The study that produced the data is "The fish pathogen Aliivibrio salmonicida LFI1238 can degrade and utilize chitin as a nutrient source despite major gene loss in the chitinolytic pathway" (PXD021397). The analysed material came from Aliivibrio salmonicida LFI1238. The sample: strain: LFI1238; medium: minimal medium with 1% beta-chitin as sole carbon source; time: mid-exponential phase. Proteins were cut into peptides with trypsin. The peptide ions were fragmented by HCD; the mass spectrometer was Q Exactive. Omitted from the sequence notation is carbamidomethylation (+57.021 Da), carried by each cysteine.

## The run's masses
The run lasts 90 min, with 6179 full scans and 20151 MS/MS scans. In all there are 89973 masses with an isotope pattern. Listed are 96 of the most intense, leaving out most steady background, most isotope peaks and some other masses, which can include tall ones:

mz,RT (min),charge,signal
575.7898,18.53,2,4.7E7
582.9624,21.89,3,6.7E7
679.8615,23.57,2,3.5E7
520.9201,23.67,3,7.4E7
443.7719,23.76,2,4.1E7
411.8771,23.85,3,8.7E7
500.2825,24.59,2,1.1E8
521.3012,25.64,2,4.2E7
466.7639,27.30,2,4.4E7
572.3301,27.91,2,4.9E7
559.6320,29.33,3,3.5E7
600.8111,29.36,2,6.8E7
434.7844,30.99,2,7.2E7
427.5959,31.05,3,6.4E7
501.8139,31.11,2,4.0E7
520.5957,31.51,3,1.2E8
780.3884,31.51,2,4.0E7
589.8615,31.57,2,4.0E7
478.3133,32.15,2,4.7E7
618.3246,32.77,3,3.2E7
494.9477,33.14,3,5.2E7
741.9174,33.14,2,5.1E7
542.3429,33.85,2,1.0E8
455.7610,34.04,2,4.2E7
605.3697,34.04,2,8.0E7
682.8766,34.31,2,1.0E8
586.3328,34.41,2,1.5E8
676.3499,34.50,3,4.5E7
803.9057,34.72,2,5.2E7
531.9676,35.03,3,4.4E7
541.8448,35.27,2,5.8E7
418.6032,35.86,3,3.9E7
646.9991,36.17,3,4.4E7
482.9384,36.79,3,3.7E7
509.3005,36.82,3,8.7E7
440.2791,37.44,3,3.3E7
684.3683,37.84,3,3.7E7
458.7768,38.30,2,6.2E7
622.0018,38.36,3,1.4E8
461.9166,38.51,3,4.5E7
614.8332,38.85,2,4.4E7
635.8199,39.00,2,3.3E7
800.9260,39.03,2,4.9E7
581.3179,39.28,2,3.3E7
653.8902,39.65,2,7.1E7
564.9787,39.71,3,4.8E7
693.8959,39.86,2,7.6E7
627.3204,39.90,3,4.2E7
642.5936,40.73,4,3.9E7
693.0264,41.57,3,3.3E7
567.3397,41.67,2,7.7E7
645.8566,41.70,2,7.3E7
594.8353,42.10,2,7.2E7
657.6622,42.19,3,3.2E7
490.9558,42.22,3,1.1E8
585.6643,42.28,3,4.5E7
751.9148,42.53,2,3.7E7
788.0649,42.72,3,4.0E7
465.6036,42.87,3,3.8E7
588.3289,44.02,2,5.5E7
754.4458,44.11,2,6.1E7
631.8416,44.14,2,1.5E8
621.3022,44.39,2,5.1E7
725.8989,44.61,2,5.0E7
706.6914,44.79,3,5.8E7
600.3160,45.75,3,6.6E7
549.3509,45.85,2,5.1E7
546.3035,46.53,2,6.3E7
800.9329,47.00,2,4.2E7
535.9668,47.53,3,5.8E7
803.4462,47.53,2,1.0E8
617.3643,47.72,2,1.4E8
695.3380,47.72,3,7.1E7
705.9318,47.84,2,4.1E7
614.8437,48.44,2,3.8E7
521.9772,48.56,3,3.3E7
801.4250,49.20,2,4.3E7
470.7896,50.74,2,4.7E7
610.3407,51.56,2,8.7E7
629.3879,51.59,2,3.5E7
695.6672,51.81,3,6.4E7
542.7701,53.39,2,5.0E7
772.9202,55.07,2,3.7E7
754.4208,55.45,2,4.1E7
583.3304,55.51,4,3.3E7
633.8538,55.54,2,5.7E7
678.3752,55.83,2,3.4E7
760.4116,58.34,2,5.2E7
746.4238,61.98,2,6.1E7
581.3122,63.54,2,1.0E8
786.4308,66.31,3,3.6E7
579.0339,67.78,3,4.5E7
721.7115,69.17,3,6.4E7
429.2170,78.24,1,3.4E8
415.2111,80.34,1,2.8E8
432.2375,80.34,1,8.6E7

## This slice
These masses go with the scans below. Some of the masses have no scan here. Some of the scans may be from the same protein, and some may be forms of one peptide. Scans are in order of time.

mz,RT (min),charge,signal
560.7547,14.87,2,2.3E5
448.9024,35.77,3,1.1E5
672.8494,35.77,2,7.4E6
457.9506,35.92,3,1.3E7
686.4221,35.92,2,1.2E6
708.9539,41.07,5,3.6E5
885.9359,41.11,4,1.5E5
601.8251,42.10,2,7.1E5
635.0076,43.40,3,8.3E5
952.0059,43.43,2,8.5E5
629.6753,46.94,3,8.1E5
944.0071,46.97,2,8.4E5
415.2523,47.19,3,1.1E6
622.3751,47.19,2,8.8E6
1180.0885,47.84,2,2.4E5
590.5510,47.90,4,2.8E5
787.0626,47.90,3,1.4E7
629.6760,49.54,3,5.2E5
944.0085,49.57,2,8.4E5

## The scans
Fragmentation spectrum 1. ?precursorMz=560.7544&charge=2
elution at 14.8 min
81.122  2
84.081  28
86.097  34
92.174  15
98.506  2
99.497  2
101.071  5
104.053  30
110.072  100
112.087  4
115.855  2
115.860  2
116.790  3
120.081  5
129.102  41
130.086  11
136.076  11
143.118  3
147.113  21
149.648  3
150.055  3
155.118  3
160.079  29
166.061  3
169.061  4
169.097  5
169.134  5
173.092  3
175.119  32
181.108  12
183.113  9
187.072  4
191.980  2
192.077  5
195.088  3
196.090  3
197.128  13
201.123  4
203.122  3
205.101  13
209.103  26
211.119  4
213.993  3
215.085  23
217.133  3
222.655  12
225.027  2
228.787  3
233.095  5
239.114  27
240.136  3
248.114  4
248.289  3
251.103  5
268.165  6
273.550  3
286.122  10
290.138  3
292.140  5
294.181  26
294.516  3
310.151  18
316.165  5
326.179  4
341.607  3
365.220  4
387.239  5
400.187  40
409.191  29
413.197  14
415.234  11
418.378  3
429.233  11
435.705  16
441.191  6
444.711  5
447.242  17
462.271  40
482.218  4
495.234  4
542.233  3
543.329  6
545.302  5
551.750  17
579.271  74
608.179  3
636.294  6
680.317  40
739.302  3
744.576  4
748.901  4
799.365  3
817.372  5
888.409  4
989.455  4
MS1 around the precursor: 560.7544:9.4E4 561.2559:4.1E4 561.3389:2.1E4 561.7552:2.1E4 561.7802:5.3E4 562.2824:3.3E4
Sequence: MTAHTPCFR, 99%
Source protein: Serine--tRNA ligase (serS, B6ENN5)
Assignments:
- 104.053: Imm-M
- 110.072: Imm-H
- 112.087: Imm-R-NH3
- 120.081: Imm-F
- 173.092: internal TA
- 175.119: y1+
- 181.108: internal AH-CO
- 205.101: a2+
- 209.103: internal AH
- 211.119: internal HT-CO
- 215.085: b2-H2O+
- 233.095: b2+
- 239.114: internal HT
- 286.122: b3-H2O+
- 290.138: y4++
- 292.140: internal TAH-H2O
- 310.151: internal TAH
- 400.187: y6-H2O++
- 409.191: y6++
- 413.197: a4+
- 435.705: y7-H2O++
- 441.191: b4+
- 444.711: y7++
- 482.218: y3+
- 495.234: y8++
- 542.233: b5+
- 551.750: prec-H2O++
- 579.271: y4+
- 680.317: y5+
- 799.365: y6-H2O+
- 817.372: y6+
- 888.409: y7+
- 989.455: y8+

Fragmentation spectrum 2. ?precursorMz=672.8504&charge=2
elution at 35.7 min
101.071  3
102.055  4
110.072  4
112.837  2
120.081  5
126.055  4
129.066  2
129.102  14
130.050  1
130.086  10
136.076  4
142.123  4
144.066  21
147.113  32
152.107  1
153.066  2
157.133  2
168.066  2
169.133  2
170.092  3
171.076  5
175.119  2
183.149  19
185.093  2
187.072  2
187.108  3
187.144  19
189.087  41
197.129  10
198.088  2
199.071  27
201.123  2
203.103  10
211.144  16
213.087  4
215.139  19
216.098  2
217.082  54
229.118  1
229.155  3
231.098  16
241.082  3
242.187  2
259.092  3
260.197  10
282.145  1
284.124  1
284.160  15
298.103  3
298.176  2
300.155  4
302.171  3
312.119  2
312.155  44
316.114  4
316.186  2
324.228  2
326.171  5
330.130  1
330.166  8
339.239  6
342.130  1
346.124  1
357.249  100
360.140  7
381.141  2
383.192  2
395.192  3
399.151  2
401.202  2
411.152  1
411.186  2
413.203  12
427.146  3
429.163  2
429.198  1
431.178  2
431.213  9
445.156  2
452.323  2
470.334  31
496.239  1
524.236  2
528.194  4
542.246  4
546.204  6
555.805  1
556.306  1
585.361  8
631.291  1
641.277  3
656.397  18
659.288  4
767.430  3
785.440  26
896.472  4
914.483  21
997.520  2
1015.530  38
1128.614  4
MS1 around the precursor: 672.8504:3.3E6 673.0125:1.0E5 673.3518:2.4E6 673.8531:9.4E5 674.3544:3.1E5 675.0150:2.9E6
Sequence: DTITEEADLPLK, 99%
Source protein: Serine--tRNA ligase (serS, B6ENN5)
Assignments:
- 102.055: Imm-E
- 129.102: y1-H2O+
- 130.086: y1-NH3+
- 147.113: y1+
- 183.149: internal LP-CO
- 187.072: internal AD
- 187.144: internal TI-CO
- 189.087: a2+
- 197.129: internal TI-H2O
- 199.071: b2-H2O+
- 201.123: internal DL-CO
- 203.103: internal TE-CO
- 211.144: internal LP
- 213.087: internal TE-H2O
- 215.139: internal TI
- 217.082: b2+
- 229.118: internal DL
- 231.098: internal TE
- 241.082: internal EE-H2O
- 242.187: y2-H2O+
- 259.092: internal EE
- 260.197: y2+
- 298.103: internal EAD-H2O
- 298.176: internal TIT-H2O
- 300.155: internal ADL
- 302.171: a3+
- 312.119: internal EEA-H2O
- 312.155: b3-H2O+
- 316.114: internal EAD
- 316.186: internal TIT
- 324.228: internal LPL
- 326.171: internal DLP
- 330.130: internal EEA
- 330.166: b3+
- 339.239: y3-H2O+
- 342.130: internal TEE-H2O
- 357.249: y3+
- 360.140: internal TEE
- 413.203: b4-H2O+
- 429.198: internal EADL
- 431.178: internal TEEA
- 431.213: b4+
- 445.156: internal EEAD
- 452.323: y4-H2O+
- 470.334: y4+
- 542.246: b5-H2O+
- 555.805: y10-H2O++
- 556.306: y10-H2O++ isotope
- 585.361: y5+
- 656.397: y6+
- 767.430: y7-H2O+
- 785.440: y7+
- 896.472: y8-H2O+
- 914.483: y8+
- 997.520: y9-H2O+
- 1015.530: y9+
- 1128.614: y10+

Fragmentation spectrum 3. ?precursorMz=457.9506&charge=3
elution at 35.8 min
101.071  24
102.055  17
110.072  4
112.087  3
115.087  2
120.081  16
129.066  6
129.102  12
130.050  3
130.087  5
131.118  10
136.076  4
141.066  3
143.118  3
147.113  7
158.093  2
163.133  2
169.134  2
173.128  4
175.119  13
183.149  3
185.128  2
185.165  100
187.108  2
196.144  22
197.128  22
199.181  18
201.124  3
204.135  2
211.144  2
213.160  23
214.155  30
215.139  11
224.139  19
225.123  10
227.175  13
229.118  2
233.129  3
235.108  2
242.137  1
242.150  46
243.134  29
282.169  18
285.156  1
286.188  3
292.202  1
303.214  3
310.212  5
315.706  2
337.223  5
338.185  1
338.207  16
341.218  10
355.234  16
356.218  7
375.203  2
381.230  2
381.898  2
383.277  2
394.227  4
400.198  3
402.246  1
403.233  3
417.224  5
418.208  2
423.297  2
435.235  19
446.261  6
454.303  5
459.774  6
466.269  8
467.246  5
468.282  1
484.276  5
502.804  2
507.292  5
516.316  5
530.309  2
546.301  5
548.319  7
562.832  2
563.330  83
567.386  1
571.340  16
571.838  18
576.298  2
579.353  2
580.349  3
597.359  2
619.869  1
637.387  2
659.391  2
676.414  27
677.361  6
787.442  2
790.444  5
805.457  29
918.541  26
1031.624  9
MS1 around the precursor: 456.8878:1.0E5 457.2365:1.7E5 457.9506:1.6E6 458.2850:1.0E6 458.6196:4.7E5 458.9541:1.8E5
Sequence: VLQLLELPYRK, 99%
Source protein: Serine--tRNA ligase (serS, B6ENN5)
Assignments:
- 101.071: Imm-Q
- 102.055: Imm-E
- 112.087: Imm-R-NH3
- 129.102: y1-H2O+
- 130.087: y1-NH3+
- 136.076: Imm-Y
- 147.113: y1+
- 183.149: internal LP-CO
- 185.165: a2+
- 199.181: internal LL-CO
- 211.144: internal LP
- 213.160: b2+
- 214.155: internal LQ-CO
- 215.139: internal LE-CO
- 225.123: internal LE-H2O
- 227.175: internal LL
- 242.150: internal LQ
- 243.134: internal LE
- 282.169: y4++
- 286.188: y2-NH3+
- 303.214: y2+
- 338.207: internal LLE-H2O
- 341.218: b3+
- 355.234: internal LQL
- 356.218: internal LLE
- 394.227: y6-H2O++
- 403.233: y6++
- 417.224: internal PYR
- 454.303: b4+
- 459.774: y7++
- 484.276: internal QLLE
- 516.316: y8++
- 530.309: internal LPYR
- 546.301: y4-NH3+
- 563.330: y4+
- 567.386: b5+
- 571.340: y9-H2O++
- 571.838: y9-H2O++ isotope
- 580.349: y9++
- 659.391: y5-NH3+
- 676.414: y5+
- 787.442: y6-H2O+
- 805.457: y6+
- 918.541: y7+
- 1031.624: y8+

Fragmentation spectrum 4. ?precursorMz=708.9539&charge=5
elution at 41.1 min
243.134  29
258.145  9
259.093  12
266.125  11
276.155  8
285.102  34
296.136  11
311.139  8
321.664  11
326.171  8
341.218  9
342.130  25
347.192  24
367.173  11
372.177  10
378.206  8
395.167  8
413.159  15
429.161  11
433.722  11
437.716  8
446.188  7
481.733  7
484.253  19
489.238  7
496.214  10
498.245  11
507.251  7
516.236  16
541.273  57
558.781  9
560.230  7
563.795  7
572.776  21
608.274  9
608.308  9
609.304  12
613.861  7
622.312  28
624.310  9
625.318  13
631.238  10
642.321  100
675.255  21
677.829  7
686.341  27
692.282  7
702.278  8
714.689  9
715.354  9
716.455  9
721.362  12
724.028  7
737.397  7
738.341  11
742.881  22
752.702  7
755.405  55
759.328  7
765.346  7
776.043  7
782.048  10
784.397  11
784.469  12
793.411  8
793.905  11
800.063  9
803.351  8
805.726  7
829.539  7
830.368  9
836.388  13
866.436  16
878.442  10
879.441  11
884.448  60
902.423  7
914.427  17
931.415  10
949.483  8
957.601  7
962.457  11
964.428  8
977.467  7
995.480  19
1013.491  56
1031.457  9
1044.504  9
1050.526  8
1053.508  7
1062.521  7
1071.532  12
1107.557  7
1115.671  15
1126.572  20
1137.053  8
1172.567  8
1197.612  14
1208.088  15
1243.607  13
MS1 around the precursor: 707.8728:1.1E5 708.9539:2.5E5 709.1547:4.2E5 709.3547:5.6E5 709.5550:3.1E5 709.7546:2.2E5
Sequence: M[Oxidation]HQFDKVELVQITKPEDSMAALEELTGHAEK, 99%
Source protein: Serine--tRNA ligase (serS, B6ENN5)
Assignments:
- 243.134: internal EL
- 258.145: y2-H2O+
- 259.093: internal EE
- 266.125: internal HQ
- 276.155: y2+
- 285.102: b2+
- 296.136: internal TGH
- 321.664: y6++
- 341.218: internal LVQ
- 342.130: internal PED
- 347.192: y3+
- 367.173: internal TGHA
- 372.177: internal LEE
- 378.206: y7++
- 395.167: internal GHAE
- 413.159: b3+
- 429.161: internal PEDS
- 433.722: y8-H2O++
- 484.253: y4+
- 498.245: y9-H2O++
- 507.251: y9++
- 516.236: b8++
- 541.273: y5+
- 560.230: b4+
- 563.795: y10++
- 572.776: b9++
- 622.312: b10++
- 624.310: y6-H2O+
- 631.238: internal PEDSMA
- 642.321: y6+
- 675.255: b5+
- 677.829: b11-NH3++
- 686.341: b11++
- 714.689: b18+++
- 724.028: y20+++
- 737.397: y7-H2O+
- 742.881: b12++
- 755.405: y7+
- 782.048: b20+++
- 784.397: b13-H2O++
- 793.411: b13++
- 793.905: b13++ isotope
- 803.351: b6+
- 805.726: b21+++
- 866.436: y8-H2O+
- 884.448: y8+
- 902.423: b7+
- 914.427: y17++
- 995.480: y9-H2O+
- 1013.491: y9+
- 1031.457: b8+
- 1062.521: b18-H2O++
- 1071.532: b18++
- 1126.572: y10+
- 1137.053: b19++
- 1172.567: b20++
- 1197.612: y11+
- 1208.088: b21++
- 1243.607: b10+

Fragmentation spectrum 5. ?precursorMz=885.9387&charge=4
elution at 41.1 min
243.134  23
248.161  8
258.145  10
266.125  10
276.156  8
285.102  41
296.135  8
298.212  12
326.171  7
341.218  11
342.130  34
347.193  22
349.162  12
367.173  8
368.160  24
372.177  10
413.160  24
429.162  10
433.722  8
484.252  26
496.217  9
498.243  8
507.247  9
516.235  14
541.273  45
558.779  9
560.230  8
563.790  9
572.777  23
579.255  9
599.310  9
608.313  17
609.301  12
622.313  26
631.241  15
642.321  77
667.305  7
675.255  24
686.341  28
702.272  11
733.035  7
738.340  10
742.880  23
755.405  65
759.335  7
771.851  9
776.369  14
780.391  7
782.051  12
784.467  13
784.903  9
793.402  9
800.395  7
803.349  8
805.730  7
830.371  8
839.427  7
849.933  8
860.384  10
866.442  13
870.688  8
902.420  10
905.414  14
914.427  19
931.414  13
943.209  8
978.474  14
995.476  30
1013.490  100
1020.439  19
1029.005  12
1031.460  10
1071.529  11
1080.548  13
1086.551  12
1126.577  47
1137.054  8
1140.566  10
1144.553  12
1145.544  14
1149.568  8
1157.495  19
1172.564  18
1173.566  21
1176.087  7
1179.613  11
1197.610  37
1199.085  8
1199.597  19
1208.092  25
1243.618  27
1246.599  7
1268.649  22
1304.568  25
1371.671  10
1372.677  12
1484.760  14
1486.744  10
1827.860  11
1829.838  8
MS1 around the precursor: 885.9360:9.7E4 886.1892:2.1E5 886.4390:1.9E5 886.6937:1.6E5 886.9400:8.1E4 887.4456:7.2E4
Same neutral mass as scan 4, at another charge and at about the same time. Recurring here: scan 4's y6+, y7+, y9+, y9++, y10+, y10++, y11+ and y17++.
Sequence: M[Oxidation]HQFDKVELVQITKPEDSMAALEELTGHAEK, 99%
Source protein: Serine--tRNA ligase (serS, B6ENN5)
Assignments:
- 243.134: internal EL
- 258.145: y2-H2O+
- 266.125: internal HQ
- 276.156: y2+
- 285.102: b2+
- 296.135: internal TGH
- 341.218: internal LVQ
- 342.130: internal PED
- 347.193: y3+
- 349.162: b3-CH4SO+
- 367.173: internal TGHA
- 372.177: internal LEE
- 413.160: b3+
- 429.162: internal PEDS
- 433.722: y8-H2O++
- 484.252: y4+
- 498.243: y9-H2O++
- 507.247: y9++
- 516.235: b8++
- 541.273: y5+
- 560.230: b4+
- 563.790: y10++
- 572.777: b9++
- 599.310: y11++
- 622.313: b10++
- 631.241: internal PEDSMA
- 642.321: y6+
- 675.255: b5+
- 686.341: b11++
- 742.880: b12++
- 755.405: y7+
- 782.051: b20+++
- 784.903: b13-NH3++
- 793.402: b13++
- 803.349: b6+
- 805.730: b21+++
- 866.442: y8-H2O+
- 902.420: b7+
- 905.414: y17-H2O++
- 914.427: y17++
- 978.474: y18++
- 995.476: y9-H2O+
- 1013.490: y9+
- 1029.005: y19++
- 1031.460: b8+
- 1071.529: b18++
- 1080.548: b9-CH4SO+
- 1126.577: y10+
- 1137.054: b19++
- 1140.566: y21-H2O++
- 1144.553: b9+
- 1149.568: y21++
- 1172.564: b20++
- 1179.613: y11-H2O+
- 1197.610: y11+
- 1208.092: b21++
- 1243.618: b10+
- 1268.649: y12+
- 1371.671: b11+
- 1372.677: b11+ isotope
- 1484.760: b12+
- 1827.860: y17+
Probable second peptide in the scan: GYFVFHDAYGYFER (2+), giving b3+ 368.160, y8+ 1020.439, y9+ 1157.495, y10+ 1304.568

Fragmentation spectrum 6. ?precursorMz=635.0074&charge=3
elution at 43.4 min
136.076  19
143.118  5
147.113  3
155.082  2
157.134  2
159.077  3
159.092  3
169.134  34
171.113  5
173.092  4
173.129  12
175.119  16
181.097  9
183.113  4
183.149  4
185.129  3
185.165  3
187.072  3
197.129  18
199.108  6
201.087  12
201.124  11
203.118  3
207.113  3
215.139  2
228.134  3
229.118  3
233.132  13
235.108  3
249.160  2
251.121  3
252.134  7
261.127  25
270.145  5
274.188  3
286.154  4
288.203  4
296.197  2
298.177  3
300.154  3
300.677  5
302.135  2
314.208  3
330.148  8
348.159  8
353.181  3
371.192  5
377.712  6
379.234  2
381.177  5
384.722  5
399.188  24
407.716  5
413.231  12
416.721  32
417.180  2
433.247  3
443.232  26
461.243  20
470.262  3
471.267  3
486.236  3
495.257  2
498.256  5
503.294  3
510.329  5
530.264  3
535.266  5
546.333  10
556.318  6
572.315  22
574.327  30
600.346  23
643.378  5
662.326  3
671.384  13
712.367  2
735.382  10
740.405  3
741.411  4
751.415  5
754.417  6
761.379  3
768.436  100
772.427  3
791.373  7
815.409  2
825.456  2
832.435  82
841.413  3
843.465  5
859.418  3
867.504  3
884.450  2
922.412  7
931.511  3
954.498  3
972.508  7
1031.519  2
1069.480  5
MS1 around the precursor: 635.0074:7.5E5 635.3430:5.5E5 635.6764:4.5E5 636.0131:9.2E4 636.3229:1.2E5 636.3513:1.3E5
Sequence: M[Oxidation]LSLIPTAEVPVTNM[Oxidation]VR, 99%
Source protein: Serine--tRNA ligase (serS, B6ENN5)
Assignments:
- 175.119: y1+
- 197.129: b2-CH4SO+
- 233.132: a2+
- 252.134: internal PTA-H2O
- 261.127: b2+
- 270.145: internal PTA
- 274.188: y2+
- 296.197: internal VPV
- 298.177: internal PVT
- 300.154: internal AEV
- 302.135: internal TAE
- 314.208: internal LSL
- 330.148: b3-H2O+
- 348.159: b3+
- 384.722: y7-CH4SO++
- 399.188: internal PTAE
- 407.716: y7-H2O++
- 416.721: y7++
- 433.247: a4+
- 443.232: b4-H2O+
- 461.243: b4+
- 471.267: y4-CH4SO+
- 498.256: internal PTAEV
- 510.329: b5-CH4SO+
- 535.266: y4+
- 546.333: a5+
- 556.318: b5-H2O+
- 572.315: y5-CH4SO+
- 574.327: b5+
- 671.384: b6+
- 735.382: y6+
- 754.417: b7-H2O+
- 768.436: y7-CH4SO+
- 772.427: b7+
- 815.409: y7-NH3+
- 825.456: b8-H2O+
- 832.435: y7+
- 843.465: b8+
- 867.504: y8-CH4SO+
- 931.511: y8+
- 954.498: b9-H2O+
- 972.508: b9+

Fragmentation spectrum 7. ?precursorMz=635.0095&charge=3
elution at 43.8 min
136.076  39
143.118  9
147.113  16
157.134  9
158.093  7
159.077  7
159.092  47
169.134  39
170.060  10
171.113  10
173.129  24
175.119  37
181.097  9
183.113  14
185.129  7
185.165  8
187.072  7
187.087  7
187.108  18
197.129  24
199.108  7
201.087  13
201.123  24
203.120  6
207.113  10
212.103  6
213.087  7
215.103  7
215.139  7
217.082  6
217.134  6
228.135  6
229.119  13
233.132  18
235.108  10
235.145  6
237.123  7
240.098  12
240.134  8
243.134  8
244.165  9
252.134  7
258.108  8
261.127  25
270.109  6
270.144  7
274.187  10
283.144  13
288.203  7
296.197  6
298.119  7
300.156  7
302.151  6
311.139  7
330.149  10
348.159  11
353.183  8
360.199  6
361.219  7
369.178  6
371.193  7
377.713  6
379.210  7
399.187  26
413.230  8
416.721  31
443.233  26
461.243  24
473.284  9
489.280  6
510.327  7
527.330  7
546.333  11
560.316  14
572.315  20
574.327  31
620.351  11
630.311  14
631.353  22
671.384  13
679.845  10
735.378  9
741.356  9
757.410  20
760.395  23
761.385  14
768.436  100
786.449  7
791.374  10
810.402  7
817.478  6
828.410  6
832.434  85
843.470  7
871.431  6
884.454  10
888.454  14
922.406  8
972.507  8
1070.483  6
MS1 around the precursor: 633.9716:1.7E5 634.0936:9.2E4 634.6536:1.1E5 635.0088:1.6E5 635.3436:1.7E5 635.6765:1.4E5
Same precursor as scan 6 and at about the same time. Shared peaks include that scan's b6+, b8+, b9+, y1+, y2+, y6+, y7+ and y7++.
Sequence: M[Oxidation]LSLIPTAEVPVTNM[Oxidation]VR, 99%
Source protein: Serine--tRNA ligase (serS, B6ENN5)
Assignments:
- 158.093: y1-NH3+
- 175.119: y1+
- 197.129: b2-CH4SO+
- 233.132: a2+
- 252.134: internal PTA-H2O
- 261.127: b2+
- 270.144: internal PTA
- 274.187: y2+
- 296.197: internal VPV
- 300.156: internal AEV
- 330.149: b3-H2O+
- 348.159: b3+
- 399.187: internal PTAE
- 416.721: y7++
- 443.233: b4-H2O+
- 461.243: b4+
- 510.327: b5-CH4SO+
- 546.333: a5+
- 572.315: y5-CH4SO+
- 574.327: b5+
- 671.384: b6+
- 735.378: y6+
- 768.436: y7-CH4SO+
- 832.434: y7+
- 843.470: b8+
- 972.507: b9+
Probable second peptide in the scan: QVETPFGIFYVSDDGKHFIQGR (4+), giving b2+ 228.135, y3+ 360.199, y4+ 473.284, y5+ 620.351, y6+ 757.410

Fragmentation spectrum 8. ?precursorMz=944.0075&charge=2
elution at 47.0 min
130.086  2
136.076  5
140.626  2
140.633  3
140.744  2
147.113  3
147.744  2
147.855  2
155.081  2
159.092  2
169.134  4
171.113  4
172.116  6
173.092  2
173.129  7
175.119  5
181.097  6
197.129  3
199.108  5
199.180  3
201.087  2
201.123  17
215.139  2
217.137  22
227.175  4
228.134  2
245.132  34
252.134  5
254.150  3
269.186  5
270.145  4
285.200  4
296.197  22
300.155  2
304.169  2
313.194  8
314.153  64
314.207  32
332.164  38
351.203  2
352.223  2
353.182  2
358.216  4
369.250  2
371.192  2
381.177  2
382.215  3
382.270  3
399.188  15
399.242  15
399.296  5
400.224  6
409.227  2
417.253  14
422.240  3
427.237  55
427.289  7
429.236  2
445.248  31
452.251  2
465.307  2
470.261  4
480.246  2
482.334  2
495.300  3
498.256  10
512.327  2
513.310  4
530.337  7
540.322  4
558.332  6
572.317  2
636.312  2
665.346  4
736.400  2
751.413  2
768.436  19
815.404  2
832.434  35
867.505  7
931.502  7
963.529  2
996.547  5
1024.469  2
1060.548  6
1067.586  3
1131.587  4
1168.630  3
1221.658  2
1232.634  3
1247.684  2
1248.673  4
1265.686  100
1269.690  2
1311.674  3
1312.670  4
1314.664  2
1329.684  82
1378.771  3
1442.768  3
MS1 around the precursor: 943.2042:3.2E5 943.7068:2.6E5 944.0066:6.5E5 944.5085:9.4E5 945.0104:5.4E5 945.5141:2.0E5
Relative to scan 6, the neutral mass is about 16.00 Da lighter. Shared peaks include that scan's y1+, y7+ and y8+. Shifted by that mass: that scan's b2+ to 245.132, b3+ to 332.164, b4+ to 445.248, b5+ to 558.332.
Sequence: MLSLIPTAEVPVTNM[Oxidation]VR, 99%
Source protein: Serine--tRNA ligase (serS, B6ENN5)
Assignments:
- 155.081: internal TA-H2O
- 169.134: internal VP-CO
- 171.113: internal PT-CO
- 173.092: internal TA
- 173.129: internal LS-CO
- 175.119: y1+
- 181.097: internal PT-H2O
- 197.129: internal VP
- 199.108: internal PT
- 199.180: internal LI-CO
- 201.087: internal AE
- 201.123: internal LS
- 217.137: a2+
- 227.175: internal LI
- 245.132: b2+
- 252.134: internal PTA-H2O
- 270.145: internal PTA
- 296.197: internal VPV
- 300.155: internal AEV
- 304.169: a3+
- 314.153: b3-H2O+
- 314.207: internal LSL
- 332.164: b3+
- 399.188: internal PTAE
- 417.253: a4+
- 427.237: b4-H2O+
- 427.289: internal LSLI
- 445.248: b4+
- 498.256: internal PTAEV
- 530.337: a5+
- 540.322: b5-H2O+
- 558.332: b5+
- 572.317: y5-CH4SO+
- 636.312: y5+
- 665.346: y12++
- 768.436: y7-CH4SO+
- 815.404: y7-NH3+
- 832.434: y7+
- 867.505: y8-CH4SO+
- 931.502: y8+
- 996.547: y9-CH4SO+
- 1060.548: y9+
- 1067.586: y10-CH4SO+
- 1131.587: y10+
- 1168.630: y11-CH4SO+
- 1232.634: y11+
- 1265.686: y12-CH4SO+
- 1311.674: y12-H2O+
- 1312.670: y12-H2O+ isotope
- 1329.684: y12+
- 1378.771: y13-CH4SO+
- 1442.768: y13+

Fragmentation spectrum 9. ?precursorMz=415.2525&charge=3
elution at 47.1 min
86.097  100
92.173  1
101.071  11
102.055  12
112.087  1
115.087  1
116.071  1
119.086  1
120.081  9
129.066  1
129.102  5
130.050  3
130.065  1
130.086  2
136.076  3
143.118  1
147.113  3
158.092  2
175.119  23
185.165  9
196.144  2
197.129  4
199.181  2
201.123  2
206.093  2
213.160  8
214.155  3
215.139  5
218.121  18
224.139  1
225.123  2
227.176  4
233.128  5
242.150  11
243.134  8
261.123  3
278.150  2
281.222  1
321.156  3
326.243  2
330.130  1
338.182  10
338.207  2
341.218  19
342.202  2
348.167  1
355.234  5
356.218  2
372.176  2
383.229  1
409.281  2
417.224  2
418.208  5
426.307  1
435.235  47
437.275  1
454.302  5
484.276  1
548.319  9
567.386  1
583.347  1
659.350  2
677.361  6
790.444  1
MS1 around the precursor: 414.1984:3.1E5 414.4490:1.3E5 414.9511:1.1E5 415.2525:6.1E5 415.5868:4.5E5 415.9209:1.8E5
Compared with scan 3, the neutral mass is about 128.09 Da lighter. Shared peaks include scan 3's b2+, b3+, b4+ and b5+. Moved by the same mass, divided by the ion's charge: that scan's y2+ to 175.119 (y1+ here), y4+ to 435.235 (y3+ here), y4++ to 218.121 (y3++ here), y5+ to 548.319 (y4+ here), y6+ to 677.361 (y5+ here).
Sequence: VLQLLELPYR, 99%
Source protein: Serine--tRNA ligase (serS, B6ENN5)
Assignments:
- 86.097: Imm-L/I
- 101.071: Imm-Q
- 102.055: Imm-E
- 112.087: Imm-R-NH3
- 136.076: Imm-Y
- 158.092: y1-NH3+
- 175.119: y1+
- 185.165: a2+
- 199.181: internal LL-CO
- 213.160: b2+
- 214.155: internal LQ-CO
- 215.139: internal LE-CO
- 218.121: y3++
- 225.123: internal LE-H2O
- 227.176: internal LL
- 233.128: internal PY-CO
- 242.150: internal LQ
- 243.134: internal LE
- 261.123: internal PY
- 321.156: y2-NH3+
- 338.182: y2+
- 338.207: internal LLE-H2O
- 341.218: b3+
- 355.234: internal LQL
- 356.218: internal LLE
- 417.224: y3-H2O+
- 418.208: y3-NH3+
- 426.307: a4+
- 435.235: y3+
- 437.275: b4-NH3+
- 454.302: b4+
- 484.276: internal QLLE
- 548.319: y4+
- 567.386: b5+
- 659.350: y5-H2O+
- 677.361: y5+
- 790.444: y6+

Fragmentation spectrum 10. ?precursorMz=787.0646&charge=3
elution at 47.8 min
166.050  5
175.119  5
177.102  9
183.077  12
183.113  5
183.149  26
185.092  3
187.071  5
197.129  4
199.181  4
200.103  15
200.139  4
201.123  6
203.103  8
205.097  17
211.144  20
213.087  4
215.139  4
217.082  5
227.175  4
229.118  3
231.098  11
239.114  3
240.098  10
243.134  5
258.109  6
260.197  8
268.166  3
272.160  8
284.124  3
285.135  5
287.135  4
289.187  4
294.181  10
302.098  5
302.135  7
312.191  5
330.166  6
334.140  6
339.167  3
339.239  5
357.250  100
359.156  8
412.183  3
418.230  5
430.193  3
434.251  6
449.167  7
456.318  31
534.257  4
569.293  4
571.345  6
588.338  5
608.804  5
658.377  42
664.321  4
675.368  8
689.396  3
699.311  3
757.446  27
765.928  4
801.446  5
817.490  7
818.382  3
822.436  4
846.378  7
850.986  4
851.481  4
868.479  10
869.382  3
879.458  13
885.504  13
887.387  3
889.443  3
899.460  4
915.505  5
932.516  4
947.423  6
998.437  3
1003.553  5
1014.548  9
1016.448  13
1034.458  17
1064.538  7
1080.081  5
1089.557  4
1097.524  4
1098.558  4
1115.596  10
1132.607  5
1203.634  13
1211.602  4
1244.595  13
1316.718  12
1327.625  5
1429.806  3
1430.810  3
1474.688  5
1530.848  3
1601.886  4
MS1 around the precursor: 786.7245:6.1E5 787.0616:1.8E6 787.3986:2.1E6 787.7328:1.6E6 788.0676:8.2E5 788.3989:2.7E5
Sequence: FGEDLFHTSPLTEQVSDVPLK, 99%
Source protein: Serine--tRNA ligase (serS, B6ENN5)
Assignments:
- 177.102: a2+
- 183.149: internal PL-CO
- 185.092: internal SP
- 187.071: internal GE
- 197.129: internal VP
- 201.123: internal DL-CO
- 203.103: internal TE-CO
- 205.097: b2+
- 211.144: internal PL
- 213.087: internal TE-H2O
- 215.139: internal LT
- 229.118: internal DL
- 231.098: internal TE
- 239.114: internal HT
- 240.098: internal EQ-H2O
- 258.109: internal EQ
- 260.197: y2+
- 284.124: internal VSD-H2O
- 285.135: internal FH
- 294.181: internal PLT-H2O
- 302.098: internal GED
- 302.135: internal VSD
- 312.191: internal PLT
- 334.140: b3+
- 339.239: y3-H2O+
- 357.250: y3+
- 359.156: internal TEQ
- 430.193: internal QVSD
- 434.251: y8-H2O++
- 449.167: b4+
- 456.318: y4+
- 569.293: internal PLTEQ
- 571.345: y5+
- 658.377: y6+
- 664.321: b12-H2O++
- 757.446: y7+
- 818.382: a7+
- 846.378: b7+
- 868.479: y8-NH3+
- 885.504: y8+
- 947.423: b8+
- 1014.548: y9+
- 1016.448: b9-H2O+
- 1034.458: b9+
- 1098.558: y10-NH3+
- 1115.596: y10+
- 1244.595: b11+
- 1327.625: b12-H2O+
- 1474.688: b13+

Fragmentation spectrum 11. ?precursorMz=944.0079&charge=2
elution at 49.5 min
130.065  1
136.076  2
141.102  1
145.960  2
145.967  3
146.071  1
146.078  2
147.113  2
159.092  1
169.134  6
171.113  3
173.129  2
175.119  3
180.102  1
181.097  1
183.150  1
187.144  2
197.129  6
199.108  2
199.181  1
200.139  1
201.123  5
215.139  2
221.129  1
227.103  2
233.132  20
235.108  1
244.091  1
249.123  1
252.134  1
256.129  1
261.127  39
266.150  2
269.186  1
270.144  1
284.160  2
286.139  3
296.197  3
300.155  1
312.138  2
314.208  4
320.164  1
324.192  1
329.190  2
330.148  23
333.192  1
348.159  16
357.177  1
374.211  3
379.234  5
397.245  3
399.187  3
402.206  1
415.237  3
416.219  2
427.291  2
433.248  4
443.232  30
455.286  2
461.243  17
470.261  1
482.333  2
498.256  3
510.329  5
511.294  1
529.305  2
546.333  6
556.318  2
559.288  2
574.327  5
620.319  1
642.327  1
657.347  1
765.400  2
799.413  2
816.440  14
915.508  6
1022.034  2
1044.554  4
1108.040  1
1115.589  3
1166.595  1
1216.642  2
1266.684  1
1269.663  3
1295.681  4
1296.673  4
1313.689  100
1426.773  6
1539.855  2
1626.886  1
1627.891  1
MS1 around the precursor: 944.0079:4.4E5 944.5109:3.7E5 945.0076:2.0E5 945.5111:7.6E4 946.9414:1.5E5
Relative to scan 6, this peptide measures about 16.00 Da lighter. Recurring here: that scan's b2+, b3+, b4+, b5+ and y1+. Moved by the same mass: scan 6's y7+ to 816.440, y8+ to 915.508.
Sequence: M[Oxidation]LSLIPTAEVPVTNMVR, 99%
Source protein: Serine--tRNA ligase (serS, B6ENN5)
Assignments:
- 171.113: internal PT-CO
- 173.129: internal LS-CO
- 175.119: y1+
- 181.097: internal PT-H2O
- 197.129: b2-CH4SO+
- 199.108: internal PT
- 201.123: internal LS
- 233.132: a2+
- 252.134: internal PTA-H2O
- 261.127: b2+
- 270.144: internal PTA
- 284.160: b3-CH4SO+
- 296.197: internal VPV
- 300.155: internal AEV
- 314.208: internal LSL
- 320.164: a3+
- 330.148: b3-H2O+
- 348.159: b3+
- 397.245: b4-CH4SO+
- 399.187: internal PTAE
- 427.291: internal LSLI
- 433.248: a4+
- 443.232: b4-H2O+
- 461.243: b4+
- 498.256: internal PTAEV
- 510.329: b5-CH4SO+
- 546.333: a5+
- 556.318: b5-H2O+
- 574.327: b5+
- 620.319: y5+
- 642.327: internal PVTNMV
- 657.347: y12++
- 799.413: y7-NH3+
- 816.440: y7+
- 915.508: y8+
- 1044.554: y9+
- 1115.589: y10+
- 1216.642: y11+
- 1295.681: y12-H2O+
- 1296.673: y12-NH3+
- 1313.689: y12+
- 1426.773: y13+
- 1539.855: y14+
- 1626.886: y15+
- 1627.891: y15+ isotope

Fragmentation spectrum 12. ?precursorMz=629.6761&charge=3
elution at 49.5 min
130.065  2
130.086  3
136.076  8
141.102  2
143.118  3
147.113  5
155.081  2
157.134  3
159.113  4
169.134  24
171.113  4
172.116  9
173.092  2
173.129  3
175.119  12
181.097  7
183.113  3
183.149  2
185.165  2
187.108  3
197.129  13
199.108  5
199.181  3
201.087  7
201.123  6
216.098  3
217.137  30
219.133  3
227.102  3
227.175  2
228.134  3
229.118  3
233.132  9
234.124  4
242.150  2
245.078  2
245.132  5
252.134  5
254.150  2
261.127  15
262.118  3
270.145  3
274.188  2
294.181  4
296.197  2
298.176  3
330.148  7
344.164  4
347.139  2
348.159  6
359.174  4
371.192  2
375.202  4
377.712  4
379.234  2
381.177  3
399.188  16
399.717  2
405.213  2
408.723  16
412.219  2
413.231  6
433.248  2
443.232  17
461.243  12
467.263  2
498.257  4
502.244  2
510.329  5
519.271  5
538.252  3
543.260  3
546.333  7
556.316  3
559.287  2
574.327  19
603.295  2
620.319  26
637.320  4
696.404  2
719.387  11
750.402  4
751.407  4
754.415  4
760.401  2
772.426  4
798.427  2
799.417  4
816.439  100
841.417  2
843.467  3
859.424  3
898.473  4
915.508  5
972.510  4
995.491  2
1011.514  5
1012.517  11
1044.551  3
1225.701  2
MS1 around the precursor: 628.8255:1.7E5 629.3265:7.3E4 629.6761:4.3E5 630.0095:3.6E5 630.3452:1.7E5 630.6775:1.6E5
The same neutral mass as scan 11, at another charge and at about the same time. The peaks in common include that scan's b3+, b4+, b5+, y1+, y5+, y7+, y8+ and y9+.
Sequence: M[Oxidation]LSLIPTAEVPVTNMVR, 99%
Source protein: Serine--tRNA ligase (serS, B6ENN5)
Assignments:
- 155.081: internal TA-H2O
- 171.113: internal PT-CO
- 173.092: internal TA
- 173.129: internal LS-CO
- 175.119: y1+
- 181.097: internal PT-H2O
- 183.113: internal LS-H2O
- 197.129: b2-CH4SO+
- 199.108: internal PT
- 199.181: internal LI-CO
- 201.087: internal AE
- 201.123: internal LS
- 216.098: internal TN
- 227.175: internal LI
- 229.118: internal EV
- 233.132: a2+
- 252.134: internal PTA-H2O
- 261.127: b2+
- 270.145: internal PTA
- 274.188: y2+
- 296.197: internal VPV
- 298.176: internal PVT
- 330.148: b3-H2O+
- 347.139: internal TNM
- 348.159: b3+
- 399.188: internal PTAE
- 399.717: y7-H2O++
- 408.723: y7++
- 412.219: internal PVTN
- 433.248: a4+
- 443.232: b4-H2O+
- 461.243: b4+
- 498.257: internal PTAEV
- 502.244: y4-NH3+
- 510.329: b5-CH4SO+
- 519.271: y4+
- 543.260: internal PVTNM
- 546.333: a5+
- 556.316: b5-H2O+
- 574.327: b5+
- 603.295: y5-NH3+
- 620.319: y5+
- 719.387: y6+
- 754.415: b7-H2O+
- 772.426: b7+
- 798.427: y7-H2O+
- 799.417: y7-NH3+
- 816.439: y7+
- 843.467: b8+
- 915.508: y8+
- 972.510: b9+
- 1044.551: y9+

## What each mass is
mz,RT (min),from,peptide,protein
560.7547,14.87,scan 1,MTAHTPCFR,serS
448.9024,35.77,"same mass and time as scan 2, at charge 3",DTITEEADLPLK,serS
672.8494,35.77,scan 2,DTITEEADLPLK,serS
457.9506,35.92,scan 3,VLQLLELPYRK,serS
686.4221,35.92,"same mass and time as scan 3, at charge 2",VLQLLELPYRK,serS
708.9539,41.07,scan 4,M[Oxidation]HQFDKVELVQITKPEDSMAALEELTGHAEK,serS
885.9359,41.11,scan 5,M[Oxidation]HQFDKVELVQITKPEDSMAALEELTGHAEK,serS
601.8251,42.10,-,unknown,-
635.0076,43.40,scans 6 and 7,M[Oxidation]LSLIPTAEVPVTNM[Oxidation]VR,serS
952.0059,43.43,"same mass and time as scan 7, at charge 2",M[Oxidation]LSLIPTAEVPVTNM[Oxidation]VR,serS
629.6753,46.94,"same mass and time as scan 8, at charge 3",MLSLIPTAEVPVTNM[Oxidation]VR,serS
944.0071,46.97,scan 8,MLSLIPTAEVPVTNM[Oxidation]VR,serS
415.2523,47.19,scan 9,VLQLLELPYR,serS
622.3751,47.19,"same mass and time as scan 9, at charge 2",VLQLLELPYR,serS
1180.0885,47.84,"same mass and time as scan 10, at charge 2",FGEDLFHTSPLTEQVSDVPLK,serS
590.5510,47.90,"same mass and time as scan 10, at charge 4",FGEDLFHTSPLTEQVSDVPLK,serS
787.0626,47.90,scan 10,FGEDLFHTSPLTEQVSDVPLK,serS
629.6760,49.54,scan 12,M[Oxidation]LSLIPTAEVPVTNMVR,serS
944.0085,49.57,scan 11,M[Oxidation]LSLIPTAEVPVTNMVR,serS

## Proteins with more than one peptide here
- Scans 1, 2, 3, 4, 5, 6, 7, 8, 9, 10, 11 and 12: 7 peptides of Serine--tRNA ligase (serS, B6ENN5). These scans cover residues 215-273 and 289-330 of its 435 residues.